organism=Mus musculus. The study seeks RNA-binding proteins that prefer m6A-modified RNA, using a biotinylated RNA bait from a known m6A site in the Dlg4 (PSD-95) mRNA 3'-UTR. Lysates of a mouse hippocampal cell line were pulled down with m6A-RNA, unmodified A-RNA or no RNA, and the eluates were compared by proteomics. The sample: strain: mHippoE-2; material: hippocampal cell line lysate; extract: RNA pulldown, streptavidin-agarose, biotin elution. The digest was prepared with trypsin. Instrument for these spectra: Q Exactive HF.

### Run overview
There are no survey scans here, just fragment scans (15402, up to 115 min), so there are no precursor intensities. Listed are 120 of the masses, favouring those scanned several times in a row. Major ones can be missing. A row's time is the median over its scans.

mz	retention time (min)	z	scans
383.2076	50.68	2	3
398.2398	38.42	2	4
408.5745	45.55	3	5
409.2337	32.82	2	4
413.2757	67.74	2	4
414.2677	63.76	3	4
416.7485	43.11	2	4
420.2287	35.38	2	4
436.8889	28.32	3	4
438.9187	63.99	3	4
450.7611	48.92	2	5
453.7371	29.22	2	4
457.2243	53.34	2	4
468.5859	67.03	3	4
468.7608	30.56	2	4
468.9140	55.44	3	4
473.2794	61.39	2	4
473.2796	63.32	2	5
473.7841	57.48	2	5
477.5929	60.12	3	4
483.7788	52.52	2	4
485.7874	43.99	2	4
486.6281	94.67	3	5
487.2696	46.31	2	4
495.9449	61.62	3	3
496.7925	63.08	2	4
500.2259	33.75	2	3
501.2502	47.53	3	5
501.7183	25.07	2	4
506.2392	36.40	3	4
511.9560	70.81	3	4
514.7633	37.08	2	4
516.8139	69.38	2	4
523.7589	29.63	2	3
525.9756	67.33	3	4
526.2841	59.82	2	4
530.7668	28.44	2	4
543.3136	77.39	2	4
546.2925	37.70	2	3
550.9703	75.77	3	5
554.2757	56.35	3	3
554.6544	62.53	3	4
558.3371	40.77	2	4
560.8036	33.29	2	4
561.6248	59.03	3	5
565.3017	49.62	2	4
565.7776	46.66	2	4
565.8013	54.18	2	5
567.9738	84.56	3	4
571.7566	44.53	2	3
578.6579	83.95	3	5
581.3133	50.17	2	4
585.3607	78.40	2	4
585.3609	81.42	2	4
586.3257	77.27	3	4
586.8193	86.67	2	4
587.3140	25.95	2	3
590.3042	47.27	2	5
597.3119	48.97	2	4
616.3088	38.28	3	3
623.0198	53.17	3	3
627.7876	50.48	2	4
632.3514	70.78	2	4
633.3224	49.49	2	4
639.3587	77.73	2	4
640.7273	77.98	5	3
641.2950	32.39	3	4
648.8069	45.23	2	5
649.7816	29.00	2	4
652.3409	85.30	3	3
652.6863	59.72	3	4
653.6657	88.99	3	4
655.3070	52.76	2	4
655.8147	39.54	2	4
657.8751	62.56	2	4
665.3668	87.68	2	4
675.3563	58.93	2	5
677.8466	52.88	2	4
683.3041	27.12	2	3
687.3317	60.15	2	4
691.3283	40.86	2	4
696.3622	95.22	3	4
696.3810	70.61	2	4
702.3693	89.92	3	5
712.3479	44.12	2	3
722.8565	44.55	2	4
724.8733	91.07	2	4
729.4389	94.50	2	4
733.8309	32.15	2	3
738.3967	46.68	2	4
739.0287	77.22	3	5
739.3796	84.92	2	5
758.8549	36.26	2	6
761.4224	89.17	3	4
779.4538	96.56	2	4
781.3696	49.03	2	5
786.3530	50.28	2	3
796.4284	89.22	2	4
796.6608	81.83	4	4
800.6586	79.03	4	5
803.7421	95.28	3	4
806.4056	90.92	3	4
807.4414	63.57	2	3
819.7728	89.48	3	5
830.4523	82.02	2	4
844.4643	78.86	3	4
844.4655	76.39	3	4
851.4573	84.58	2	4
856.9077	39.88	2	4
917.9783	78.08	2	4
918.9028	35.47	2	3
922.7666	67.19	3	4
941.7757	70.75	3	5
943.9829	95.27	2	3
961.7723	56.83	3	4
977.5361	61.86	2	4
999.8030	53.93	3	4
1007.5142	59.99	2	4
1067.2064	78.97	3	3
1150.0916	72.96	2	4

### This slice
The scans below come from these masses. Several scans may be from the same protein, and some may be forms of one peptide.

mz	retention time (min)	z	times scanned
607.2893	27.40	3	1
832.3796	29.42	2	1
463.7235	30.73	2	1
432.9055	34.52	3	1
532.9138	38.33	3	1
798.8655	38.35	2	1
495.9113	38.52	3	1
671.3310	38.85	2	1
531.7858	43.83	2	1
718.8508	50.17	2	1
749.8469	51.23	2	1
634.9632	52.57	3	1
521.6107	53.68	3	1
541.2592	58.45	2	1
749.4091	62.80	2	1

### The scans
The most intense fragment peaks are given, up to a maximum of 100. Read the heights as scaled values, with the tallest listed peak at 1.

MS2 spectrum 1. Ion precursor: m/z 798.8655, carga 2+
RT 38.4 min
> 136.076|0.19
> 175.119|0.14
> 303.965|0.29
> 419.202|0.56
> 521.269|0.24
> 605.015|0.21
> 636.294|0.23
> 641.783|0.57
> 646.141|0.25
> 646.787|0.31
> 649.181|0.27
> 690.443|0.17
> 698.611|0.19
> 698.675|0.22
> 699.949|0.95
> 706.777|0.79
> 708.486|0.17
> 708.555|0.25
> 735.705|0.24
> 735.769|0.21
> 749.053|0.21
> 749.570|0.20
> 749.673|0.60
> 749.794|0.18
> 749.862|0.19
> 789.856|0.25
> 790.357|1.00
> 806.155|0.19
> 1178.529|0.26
Fragment ions:
175.119,y1
419.202,b3
521.269,y5
636.294,y6
789.856,prec-18^2+
790.357,prec-17^2+
1178.529,y12
Assignment: RFDAAGLDDDSTGTR
Confidence: 0.90

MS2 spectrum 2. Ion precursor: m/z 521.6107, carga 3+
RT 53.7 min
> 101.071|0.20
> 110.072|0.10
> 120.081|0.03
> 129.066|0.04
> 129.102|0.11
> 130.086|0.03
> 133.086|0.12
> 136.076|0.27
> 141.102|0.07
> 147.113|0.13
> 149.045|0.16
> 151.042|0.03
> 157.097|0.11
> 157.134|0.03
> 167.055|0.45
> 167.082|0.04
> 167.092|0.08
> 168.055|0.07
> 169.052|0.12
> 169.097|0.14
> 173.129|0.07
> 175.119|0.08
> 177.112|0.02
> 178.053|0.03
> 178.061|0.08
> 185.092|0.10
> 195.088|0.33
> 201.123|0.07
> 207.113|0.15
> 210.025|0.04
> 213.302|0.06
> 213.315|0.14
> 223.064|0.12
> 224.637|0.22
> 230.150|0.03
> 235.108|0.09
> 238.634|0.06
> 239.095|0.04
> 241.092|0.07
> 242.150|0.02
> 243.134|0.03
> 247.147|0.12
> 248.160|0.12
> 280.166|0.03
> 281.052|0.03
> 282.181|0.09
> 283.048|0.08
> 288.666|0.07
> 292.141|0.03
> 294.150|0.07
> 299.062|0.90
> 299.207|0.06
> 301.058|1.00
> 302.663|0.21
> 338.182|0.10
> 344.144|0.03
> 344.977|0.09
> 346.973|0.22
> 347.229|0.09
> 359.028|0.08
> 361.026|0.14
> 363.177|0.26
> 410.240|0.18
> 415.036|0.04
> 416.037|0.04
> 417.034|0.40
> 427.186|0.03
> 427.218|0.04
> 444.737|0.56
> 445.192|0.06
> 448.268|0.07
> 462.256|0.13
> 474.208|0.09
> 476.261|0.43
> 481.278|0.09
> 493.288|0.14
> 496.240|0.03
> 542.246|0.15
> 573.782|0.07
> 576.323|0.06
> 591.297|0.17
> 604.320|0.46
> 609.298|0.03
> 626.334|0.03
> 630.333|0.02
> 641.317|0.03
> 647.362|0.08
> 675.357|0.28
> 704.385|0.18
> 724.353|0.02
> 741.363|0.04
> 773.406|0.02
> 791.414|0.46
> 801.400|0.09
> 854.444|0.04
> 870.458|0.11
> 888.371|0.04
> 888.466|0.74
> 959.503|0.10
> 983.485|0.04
Fragment ions:
101.071,imm(Q)
110.072,imm(H)
129.102,y1-18
130.086,y1-17
147.113,y1
167.092,a2
195.088,b2
230.150,y2-18
238.634,b5^2+
248.160,y2
282.181,internal-PAL
292.141,b3
294.150,b6-17^2+
302.663,b6^2+
338.182,b7^2+
344.144,internal-EDV
347.229,y3
363.177,b4
410.240,internal-PALQ
427.218,internal-PSLE
444.737,y8^2+
445.192,internal-SLED
448.268,a5
462.256,y4
476.261,b5
481.278,internal-PALQA
542.246,internal-PSLED
576.323,a6
591.297,y5
604.320,b6
641.317,internal-PSLEDV
647.362,a7
675.357,b7
704.385,y6
773.406,y7-18
791.414,y7
870.458,y8-18
888.466,y8
959.503,y9
Assignment: GHPALQAPSLEDVTK
Confidence: 0.99

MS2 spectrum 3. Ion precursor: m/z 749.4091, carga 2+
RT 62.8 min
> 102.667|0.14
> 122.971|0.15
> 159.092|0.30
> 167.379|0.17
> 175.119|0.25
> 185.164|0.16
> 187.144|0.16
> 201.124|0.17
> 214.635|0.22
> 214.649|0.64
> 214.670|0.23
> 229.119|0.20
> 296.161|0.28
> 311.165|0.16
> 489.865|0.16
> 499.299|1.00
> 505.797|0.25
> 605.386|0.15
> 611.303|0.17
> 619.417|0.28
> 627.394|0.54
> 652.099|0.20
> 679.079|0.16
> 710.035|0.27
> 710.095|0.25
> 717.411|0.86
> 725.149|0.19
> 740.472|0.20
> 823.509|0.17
Fragment ions:
175.119,y1
296.161,b3
499.299,y4
611.303,b6
627.394,y5
717.411,prec-64^2+
740.472,y6
Assignment: (-17.03)-QALSDLM(+15.99)IKPVQR
Confidence: 0.99

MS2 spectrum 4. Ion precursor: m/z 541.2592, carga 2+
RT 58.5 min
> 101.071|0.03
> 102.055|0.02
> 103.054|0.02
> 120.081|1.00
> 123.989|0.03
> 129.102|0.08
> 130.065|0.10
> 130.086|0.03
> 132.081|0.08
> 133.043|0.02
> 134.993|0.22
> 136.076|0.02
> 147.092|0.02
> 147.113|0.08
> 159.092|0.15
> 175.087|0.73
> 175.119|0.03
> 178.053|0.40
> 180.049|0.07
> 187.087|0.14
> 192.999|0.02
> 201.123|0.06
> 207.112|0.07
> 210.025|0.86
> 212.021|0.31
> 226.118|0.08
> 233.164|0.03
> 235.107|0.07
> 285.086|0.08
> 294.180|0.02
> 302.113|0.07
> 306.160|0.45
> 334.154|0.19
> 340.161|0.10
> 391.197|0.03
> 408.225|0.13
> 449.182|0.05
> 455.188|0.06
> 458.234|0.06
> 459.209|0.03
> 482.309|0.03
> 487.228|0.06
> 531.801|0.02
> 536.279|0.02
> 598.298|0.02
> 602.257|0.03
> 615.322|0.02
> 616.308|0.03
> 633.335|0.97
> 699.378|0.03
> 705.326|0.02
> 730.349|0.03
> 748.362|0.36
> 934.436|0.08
Fragment ions:
101.071,imm(Q)
120.081,imm(F)
129.102,y1-18
130.086,y1-17
147.113,y1
159.092,imm(W)
226.118,internal-PQ
294.180,y2
302.113,internal-WD
306.160,a2
334.154,b2
340.161,internal-PQN
391.197,y3-17
408.225,y3
449.182,b3
455.188,internal-DPQN
459.209,y7-17^2+
487.228,internal-PQNF
536.279,y4
616.308,y5-17
633.335,y5
730.349,y6-18
748.362,y6
934.436,y7
Assignment: FWDPQNFK
Confidence: 0.99

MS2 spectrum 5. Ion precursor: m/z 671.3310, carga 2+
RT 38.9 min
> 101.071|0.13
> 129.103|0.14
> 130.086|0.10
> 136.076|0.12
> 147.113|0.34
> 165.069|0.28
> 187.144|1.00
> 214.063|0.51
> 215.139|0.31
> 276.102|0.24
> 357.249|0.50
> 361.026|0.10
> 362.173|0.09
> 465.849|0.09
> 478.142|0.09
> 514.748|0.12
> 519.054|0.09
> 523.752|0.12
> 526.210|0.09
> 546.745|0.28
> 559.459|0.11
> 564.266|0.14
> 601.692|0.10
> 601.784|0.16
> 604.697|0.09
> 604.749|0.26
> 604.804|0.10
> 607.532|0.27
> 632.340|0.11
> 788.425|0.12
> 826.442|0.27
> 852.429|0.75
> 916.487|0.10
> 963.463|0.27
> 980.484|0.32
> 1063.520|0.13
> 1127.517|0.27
Fragment ions:
101.071,imm(Q)
129.103,y1-18
130.086,y1-17
136.076,imm(Y)
147.113,y1
187.144,a2
215.139,b2
276.102,internal-M(+15.99)Q
357.249,y3
362.173,b3
564.266,y9^2+
632.340,y5
788.425,y7-64
852.429,y7
916.487,y8-64
963.463,y8-17
980.484,y8
1063.520,y9-64
1127.517,y9
Assignment: TLM(+15.99)QGYM(+15.99)QPLK
Confidence: 0.99

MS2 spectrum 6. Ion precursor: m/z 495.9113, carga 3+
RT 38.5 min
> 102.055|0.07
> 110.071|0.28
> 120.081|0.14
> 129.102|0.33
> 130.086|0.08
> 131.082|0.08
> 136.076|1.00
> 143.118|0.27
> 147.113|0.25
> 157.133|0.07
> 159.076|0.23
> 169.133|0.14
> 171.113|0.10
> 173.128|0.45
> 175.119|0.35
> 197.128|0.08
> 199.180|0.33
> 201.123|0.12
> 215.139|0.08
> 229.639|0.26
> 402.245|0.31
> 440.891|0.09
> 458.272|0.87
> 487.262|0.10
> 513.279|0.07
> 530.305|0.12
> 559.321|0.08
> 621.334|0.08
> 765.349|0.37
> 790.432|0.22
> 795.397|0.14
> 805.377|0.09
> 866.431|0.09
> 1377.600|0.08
Fragment ions:
131.082,a2
136.076,imm(Y)
159.076,b2
169.133,internal-PV-28
173.128,internal-SI-28
175.119,y1
197.128,internal-PV
201.123,internal-SI
229.639,y4^2+
458.272,y4
621.334,y5
795.397,y7
866.431,y8
Assignment: ASSSSSIASSYPVSR
Confidence: 0.90

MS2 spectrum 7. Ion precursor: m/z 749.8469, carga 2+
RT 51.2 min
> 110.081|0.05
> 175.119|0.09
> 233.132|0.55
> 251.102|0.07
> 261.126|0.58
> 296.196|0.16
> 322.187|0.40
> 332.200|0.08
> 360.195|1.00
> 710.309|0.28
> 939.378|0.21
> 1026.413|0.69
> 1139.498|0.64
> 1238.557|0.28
Fragment ions:
175.119,y1
233.132,a2
261.126,b2
296.196,b3-64
322.187,y2
332.200,a3
360.195,b3
710.309,y6
939.378,y9
1026.413,y10
1139.498,y11
1238.557,y12
Assignment: M(+15.99)LVISGGDGSEDFR
Confidence: 0.99

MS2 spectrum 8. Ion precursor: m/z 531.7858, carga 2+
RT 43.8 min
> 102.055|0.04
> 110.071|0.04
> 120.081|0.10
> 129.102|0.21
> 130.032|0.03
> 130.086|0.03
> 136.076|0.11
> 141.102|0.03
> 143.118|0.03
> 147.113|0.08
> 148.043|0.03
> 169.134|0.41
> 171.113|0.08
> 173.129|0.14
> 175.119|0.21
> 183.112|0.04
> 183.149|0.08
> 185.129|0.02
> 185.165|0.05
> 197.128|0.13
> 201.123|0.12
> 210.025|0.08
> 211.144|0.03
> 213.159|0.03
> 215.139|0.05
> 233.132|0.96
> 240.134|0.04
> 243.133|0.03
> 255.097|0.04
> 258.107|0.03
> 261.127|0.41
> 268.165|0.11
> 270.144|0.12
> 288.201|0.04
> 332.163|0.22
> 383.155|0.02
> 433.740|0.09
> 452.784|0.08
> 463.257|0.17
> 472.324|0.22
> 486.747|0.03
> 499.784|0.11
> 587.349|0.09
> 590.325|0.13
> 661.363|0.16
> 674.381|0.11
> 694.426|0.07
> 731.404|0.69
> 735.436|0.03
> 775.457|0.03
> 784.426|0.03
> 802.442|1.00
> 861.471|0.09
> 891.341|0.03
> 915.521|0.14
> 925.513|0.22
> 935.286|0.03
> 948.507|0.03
Fragment ions:
175.119,y1
185.129,internal-LA
197.128,b2-64
233.132,a2
261.127,b2
268.165,b3-64
288.201,y2
332.163,b3
472.324,y4
499.784,prec-64^2+
587.349,y5
674.381,y6
731.404,y7
784.426,y8-18
802.442,y8
915.521,y9
Assignment: M(+15.99)LAGSDAIIR
Confidence: 0.99

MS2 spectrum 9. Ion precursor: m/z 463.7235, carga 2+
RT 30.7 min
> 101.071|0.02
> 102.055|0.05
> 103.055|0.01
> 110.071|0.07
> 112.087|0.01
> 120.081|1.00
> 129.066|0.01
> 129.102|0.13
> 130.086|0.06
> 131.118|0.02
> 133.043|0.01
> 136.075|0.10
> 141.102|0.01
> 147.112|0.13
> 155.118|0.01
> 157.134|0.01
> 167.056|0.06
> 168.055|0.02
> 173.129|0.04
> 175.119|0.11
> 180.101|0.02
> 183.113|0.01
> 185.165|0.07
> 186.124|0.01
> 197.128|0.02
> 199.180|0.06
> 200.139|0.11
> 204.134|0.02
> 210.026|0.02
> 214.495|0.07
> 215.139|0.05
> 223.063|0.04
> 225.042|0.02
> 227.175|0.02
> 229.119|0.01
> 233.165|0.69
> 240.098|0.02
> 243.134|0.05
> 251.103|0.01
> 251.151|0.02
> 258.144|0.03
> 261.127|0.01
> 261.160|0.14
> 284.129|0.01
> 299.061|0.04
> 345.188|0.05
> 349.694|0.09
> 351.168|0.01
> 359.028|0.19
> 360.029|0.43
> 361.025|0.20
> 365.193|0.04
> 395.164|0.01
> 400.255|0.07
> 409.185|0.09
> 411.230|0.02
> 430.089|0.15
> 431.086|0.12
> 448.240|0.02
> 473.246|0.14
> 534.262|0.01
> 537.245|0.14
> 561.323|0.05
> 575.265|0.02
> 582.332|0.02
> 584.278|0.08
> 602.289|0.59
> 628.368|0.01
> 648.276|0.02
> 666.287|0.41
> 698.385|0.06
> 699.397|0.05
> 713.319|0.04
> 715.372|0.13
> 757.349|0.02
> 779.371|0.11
Fragment ions:
101.071,imm(Q)
102.055,imm(E)
112.087,imm(R-17)
120.081,imm(F)
175.119,y1
233.165,a2
261.160,b2
345.188,y3-64
409.185,y3
473.246,y4-64
537.245,y4
602.289,y5-64
648.276,y5-18
666.287,y5
715.372,y6-64
779.371,y6
Assignment: FLEQSM(+15.99)R
Confidence: 0.98

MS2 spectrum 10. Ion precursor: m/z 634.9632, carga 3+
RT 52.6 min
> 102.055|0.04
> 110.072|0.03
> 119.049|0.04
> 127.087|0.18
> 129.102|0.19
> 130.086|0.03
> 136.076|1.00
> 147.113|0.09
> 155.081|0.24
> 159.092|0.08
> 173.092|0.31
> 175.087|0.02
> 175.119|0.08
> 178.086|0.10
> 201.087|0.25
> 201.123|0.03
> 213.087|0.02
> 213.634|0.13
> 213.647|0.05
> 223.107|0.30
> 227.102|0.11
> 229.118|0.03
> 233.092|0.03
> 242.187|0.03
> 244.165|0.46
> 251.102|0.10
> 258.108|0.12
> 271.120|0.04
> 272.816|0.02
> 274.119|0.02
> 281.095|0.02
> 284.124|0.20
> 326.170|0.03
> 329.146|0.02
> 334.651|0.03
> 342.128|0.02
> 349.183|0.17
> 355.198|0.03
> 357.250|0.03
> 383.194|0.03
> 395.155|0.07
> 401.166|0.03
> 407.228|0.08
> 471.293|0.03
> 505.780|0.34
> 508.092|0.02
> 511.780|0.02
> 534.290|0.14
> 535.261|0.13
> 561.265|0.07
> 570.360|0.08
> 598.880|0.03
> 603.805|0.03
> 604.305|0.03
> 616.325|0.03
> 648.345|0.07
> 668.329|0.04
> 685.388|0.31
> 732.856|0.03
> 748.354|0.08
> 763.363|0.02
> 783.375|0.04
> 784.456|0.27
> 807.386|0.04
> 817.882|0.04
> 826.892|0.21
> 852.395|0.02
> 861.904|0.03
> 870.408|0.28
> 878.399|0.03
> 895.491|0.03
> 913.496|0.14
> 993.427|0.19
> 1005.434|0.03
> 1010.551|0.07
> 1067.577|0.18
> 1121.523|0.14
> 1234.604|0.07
Fragment ions:
102.055,imm(E)
136.076,imm(Y)
159.092,imm(W)
175.119,y1
223.107,a2
233.092,b2-18
251.102,b2
349.183,y3
535.261,y4
561.265,y9^2+
648.345,y5
668.329,y11^2+
732.856,y12^2+
783.375,y13^2+
817.882,y14-18^2+
826.892,y14^2+
870.408,y15^2+
878.399,y7
993.427,y8
1121.523,y9
1234.604,y10
Assignment: YSSTETLKDDDLWSSR
Confidence: 0.99

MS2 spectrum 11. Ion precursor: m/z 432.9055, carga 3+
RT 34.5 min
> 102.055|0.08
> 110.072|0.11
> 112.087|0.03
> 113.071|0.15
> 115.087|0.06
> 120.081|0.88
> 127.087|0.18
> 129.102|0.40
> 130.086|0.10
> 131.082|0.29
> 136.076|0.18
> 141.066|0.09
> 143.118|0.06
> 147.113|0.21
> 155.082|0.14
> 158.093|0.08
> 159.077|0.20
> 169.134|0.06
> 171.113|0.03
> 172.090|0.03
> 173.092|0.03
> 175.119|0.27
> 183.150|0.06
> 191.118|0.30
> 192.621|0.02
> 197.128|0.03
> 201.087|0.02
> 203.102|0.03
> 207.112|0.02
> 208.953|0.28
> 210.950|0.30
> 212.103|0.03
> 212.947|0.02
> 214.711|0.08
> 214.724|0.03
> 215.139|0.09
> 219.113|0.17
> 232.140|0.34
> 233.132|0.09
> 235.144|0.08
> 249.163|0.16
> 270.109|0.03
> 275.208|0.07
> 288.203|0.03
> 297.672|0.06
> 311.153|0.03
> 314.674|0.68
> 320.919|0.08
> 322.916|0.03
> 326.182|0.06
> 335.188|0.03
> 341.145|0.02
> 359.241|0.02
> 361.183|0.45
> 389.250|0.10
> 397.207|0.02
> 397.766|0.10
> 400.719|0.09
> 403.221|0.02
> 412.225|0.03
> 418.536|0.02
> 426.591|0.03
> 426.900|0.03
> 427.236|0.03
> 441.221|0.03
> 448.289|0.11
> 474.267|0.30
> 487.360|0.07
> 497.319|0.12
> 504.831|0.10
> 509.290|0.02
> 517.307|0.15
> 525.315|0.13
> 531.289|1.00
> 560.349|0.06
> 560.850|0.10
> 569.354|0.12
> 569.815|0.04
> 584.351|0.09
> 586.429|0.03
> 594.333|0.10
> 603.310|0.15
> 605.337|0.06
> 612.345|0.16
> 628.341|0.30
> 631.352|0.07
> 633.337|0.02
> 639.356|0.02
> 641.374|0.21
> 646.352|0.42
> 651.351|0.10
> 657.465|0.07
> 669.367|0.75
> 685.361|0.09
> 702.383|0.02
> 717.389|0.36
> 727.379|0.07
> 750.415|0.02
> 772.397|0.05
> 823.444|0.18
Fragment ions:
102.055,imm(E)
112.087,imm(R-17)
127.087,internal-GP-28
131.082,a2
141.066,b2-18
143.118,internal-GI-28
155.082,internal-GP
158.093,b3^2+
159.077,b2
171.113,internal-GI
172.090,y3-18^2+
175.119,y1
212.103,internal-GPG
232.140,y2
297.672,b6-18^2+
314.674,y6^2+
326.182,b7-18^2+
335.188,b7^2+
361.183,y3
397.207,internal-PGIE
403.221,b9-18^2+
426.900,prec-18^3+
427.236,prec-18^3+ 13C
474.267,y4
497.319,a5
525.315,b5
531.289,y5
569.815,y11^2+
584.351,a6
594.333,b6-18
605.337,y12^2+
612.345,b6
628.341,y6
641.374,a7
651.351,b7-18
669.367,b7
685.361,y7
772.397,y8
823.444,b9
Assignment: SARPLSGPGIEGR
Confidence: 0.99
Probable second peptide in the scan: FAEQTLR/2 at m/z 432.73, with b2 219.113, y2 288.203, y3 389.250, y4 517.307, y5 646.352, y6 717.389

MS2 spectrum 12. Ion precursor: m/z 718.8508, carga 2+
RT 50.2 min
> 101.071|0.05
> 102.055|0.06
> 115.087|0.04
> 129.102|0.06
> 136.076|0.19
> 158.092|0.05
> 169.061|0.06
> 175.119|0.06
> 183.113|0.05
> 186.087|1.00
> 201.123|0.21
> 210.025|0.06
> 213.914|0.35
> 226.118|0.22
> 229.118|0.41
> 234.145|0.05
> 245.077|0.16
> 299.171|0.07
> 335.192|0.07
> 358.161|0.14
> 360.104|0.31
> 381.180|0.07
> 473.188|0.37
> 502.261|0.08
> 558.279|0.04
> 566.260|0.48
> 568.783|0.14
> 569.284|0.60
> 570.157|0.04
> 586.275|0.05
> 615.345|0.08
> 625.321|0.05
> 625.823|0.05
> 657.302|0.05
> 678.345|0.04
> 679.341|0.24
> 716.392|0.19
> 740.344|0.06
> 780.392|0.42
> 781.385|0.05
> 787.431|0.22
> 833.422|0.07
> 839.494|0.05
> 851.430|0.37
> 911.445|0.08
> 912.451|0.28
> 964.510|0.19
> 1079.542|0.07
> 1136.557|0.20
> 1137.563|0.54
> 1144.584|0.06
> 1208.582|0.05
Fragment ions:
101.071,imm(Q)
102.055,imm(E)
129.102,y1-18
201.123,a2
229.118,b2
234.145,y2
299.171,internal-LGQ
358.161,b3
360.104,internal-DED
381.180,y3
473.188,b4
502.261,y5-64
558.279,a5
566.260,y5
586.275,b5
615.345,y6-64
679.341,y6
716.392,y7-64
740.344,b7-18
780.392,y7
787.431,y8-64
833.422,y8-18
851.430,y8
964.510,y9
1079.542,y10
1144.584,y11-64
1208.582,y11
Assignment: LDEDLATLGQM(+15.99)SK
Confidence: 0.99

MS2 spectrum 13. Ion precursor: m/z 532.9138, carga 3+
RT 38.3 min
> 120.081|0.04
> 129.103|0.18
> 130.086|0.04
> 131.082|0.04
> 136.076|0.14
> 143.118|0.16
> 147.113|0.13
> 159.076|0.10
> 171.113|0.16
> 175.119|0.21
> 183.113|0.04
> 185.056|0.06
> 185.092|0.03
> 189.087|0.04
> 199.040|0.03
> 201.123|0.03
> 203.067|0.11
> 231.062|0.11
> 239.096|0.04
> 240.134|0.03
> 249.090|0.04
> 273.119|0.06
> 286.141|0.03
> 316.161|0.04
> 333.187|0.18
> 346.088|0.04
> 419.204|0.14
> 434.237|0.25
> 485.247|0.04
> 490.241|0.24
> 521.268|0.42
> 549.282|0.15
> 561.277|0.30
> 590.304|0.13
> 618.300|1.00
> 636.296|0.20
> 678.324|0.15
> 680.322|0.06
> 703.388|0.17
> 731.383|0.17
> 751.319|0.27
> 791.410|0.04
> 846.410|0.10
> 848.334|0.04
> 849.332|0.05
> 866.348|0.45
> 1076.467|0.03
The same neutral mass as scan 1, in a different charge state and at about the same time. Recurring here: scan 1's b3, y1, y5 and y6.
Fragment ions:
120.081,imm(F)
143.118,internal-GL-28
171.113,internal-GL
175.119,y1
185.056,internal-DS-18
189.087,internal-ST
203.067,internal-DS
231.062,internal-DD
286.141,internal-GLD
316.161,y3-17
333.187,y3
346.088,internal-DDD
419.204,b3
434.237,y4
490.241,b4
521.268,y5
561.277,b5
590.304,a6
618.300,b6
636.296,y6
703.388,a7
731.383,b7
751.319,y7
846.410,b8
848.334,y8-18
866.348,y8
1076.467,b10
Assignment: RFDAAGLDDDSTGTR
Confidence: 0.99
Probable second peptide in the scan: TGNLETC(+57.02)LR/2 at m/z 532.26, with b2 159.076, b3 273.119, y4 549.282, y5 678.324, y6 791.410

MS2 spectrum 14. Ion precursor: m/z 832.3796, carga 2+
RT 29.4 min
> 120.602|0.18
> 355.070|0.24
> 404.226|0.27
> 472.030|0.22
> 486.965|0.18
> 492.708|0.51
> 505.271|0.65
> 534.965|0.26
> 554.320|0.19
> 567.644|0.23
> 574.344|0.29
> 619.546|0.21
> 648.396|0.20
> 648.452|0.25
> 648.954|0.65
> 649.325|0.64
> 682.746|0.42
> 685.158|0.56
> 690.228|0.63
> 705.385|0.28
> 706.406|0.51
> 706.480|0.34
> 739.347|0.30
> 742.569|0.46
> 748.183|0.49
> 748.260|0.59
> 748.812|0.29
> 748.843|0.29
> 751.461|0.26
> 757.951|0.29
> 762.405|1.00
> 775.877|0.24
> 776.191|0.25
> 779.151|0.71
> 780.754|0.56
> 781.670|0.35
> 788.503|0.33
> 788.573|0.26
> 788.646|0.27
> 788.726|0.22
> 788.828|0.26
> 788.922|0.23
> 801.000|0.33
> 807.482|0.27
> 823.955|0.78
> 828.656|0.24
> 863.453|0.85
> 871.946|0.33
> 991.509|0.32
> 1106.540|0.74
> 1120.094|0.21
Fragment ions:
404.226,y3
505.271,y4
705.385,y6
762.405,y7
863.453,y8
991.509,y9
1106.540,y10
Assignment: EEGNQDQTGSLTQTR
Confidence: 0.99

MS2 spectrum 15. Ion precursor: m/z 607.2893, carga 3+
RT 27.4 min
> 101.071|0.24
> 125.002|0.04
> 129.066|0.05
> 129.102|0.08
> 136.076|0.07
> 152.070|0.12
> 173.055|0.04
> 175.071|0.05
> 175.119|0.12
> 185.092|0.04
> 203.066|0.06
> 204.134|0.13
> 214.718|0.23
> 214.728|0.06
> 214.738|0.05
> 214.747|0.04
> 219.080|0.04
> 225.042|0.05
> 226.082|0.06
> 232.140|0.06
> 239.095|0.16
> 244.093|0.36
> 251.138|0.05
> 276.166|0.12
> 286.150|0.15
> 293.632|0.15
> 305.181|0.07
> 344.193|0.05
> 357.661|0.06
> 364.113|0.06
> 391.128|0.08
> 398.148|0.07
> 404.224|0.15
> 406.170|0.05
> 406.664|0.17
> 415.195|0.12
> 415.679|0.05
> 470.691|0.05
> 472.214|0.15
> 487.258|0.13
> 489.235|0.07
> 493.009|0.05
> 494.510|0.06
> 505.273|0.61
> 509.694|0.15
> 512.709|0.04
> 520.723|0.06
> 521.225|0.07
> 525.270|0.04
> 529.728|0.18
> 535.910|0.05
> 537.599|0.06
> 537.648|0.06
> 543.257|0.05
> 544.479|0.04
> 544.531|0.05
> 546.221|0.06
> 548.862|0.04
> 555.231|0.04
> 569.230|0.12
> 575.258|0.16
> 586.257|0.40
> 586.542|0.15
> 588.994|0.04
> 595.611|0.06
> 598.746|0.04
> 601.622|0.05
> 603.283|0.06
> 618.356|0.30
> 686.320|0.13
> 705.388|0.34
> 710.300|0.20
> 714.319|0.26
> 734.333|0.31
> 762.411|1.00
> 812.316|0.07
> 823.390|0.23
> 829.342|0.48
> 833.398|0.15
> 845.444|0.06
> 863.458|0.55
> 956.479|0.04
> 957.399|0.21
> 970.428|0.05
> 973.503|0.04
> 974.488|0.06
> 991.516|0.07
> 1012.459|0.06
Against scan 14, the neutral mass is about 156.10 Da heavier. Recurring here: that scan's y3, y4, y6, y7, y8 and y9.
Fragment ions:
101.071,imm(Q)
175.119,y1
244.093,internal-QD
276.166,y2
286.150,b2
293.632,b5^2+
344.193,y6-18^2+
357.661,b6^2+
404.224,y3
406.170,b7-18^2+
406.664,b7-17^2+
415.195,b3
470.691,b8-17^2+
472.214,b4
487.258,y4-18
505.273,y4
520.723,b9-18^2+
521.225,b9-18^2+ 13C
529.728,b9^2+
569.230,b5-17
586.257,b5
618.356,y5
686.320,a6
705.388,y6
714.319,b6
762.411,y7
812.316,b7-17
829.342,b7
845.444,y8-18
863.458,y8
957.399,b8
973.503,y9-18
974.488,y9-17
991.516,y9
Assignment: REEGNQDQTGSLTQTR
Confidence: 0.99

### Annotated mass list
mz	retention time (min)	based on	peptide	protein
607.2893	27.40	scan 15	REEGNQDQTGSLTQTR	Arhgef17
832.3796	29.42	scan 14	EEGNQDQTGSLTQTR	Arhgef17
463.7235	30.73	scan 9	FLEQSM(+15.99)R	Arhgef17
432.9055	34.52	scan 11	SARPLSGPGIEGR	Arhgef17
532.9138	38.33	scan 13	RFDAAGLDDDSTGTR	Arhgef17
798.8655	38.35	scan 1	RFDAAGLDDDSTGTR	Arhgef17
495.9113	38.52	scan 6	ASSSSSIASSYPVSR	Arhgef17
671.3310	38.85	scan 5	TLM(+15.99)QGYM(+15.99)QPLK	Arhgef17
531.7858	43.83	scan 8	M(+15.99)LAGSDAIIR	Arhgef17
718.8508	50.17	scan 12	LDEDLATLGQM(+15.99)SK	Arhgef17
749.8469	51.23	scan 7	M(+15.99)LVISGGDGSEDFR	Arhgef17
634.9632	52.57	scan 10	YSSTETLKDDDLWSSR	Arhgef17
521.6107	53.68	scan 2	GHPALQAPSLEDVTK	Arhgef17
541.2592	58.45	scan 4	FWDPQNFK	Arhgef17
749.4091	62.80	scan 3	(-17.03)-QALSDLM(+15.99)IKPVQR	Arhgef17

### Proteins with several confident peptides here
- Scans 1, 2, 3, 4, 5, 6, 7, 8, 9, 10, 11, 12, 13, 14 and 15: 14 peptides of Rho guanine nucleotide exchange factor 17 (Arhgef17, Q80U35). These scans cover residues 88-102, 184-196, 229-243, 387-402, 928-943, 986-1000, 1080-1090, 1181-1187, 1193-1205, 1373-1385, 1797-1804, 1900-1909 and 2018-2031 of its 2057 residues.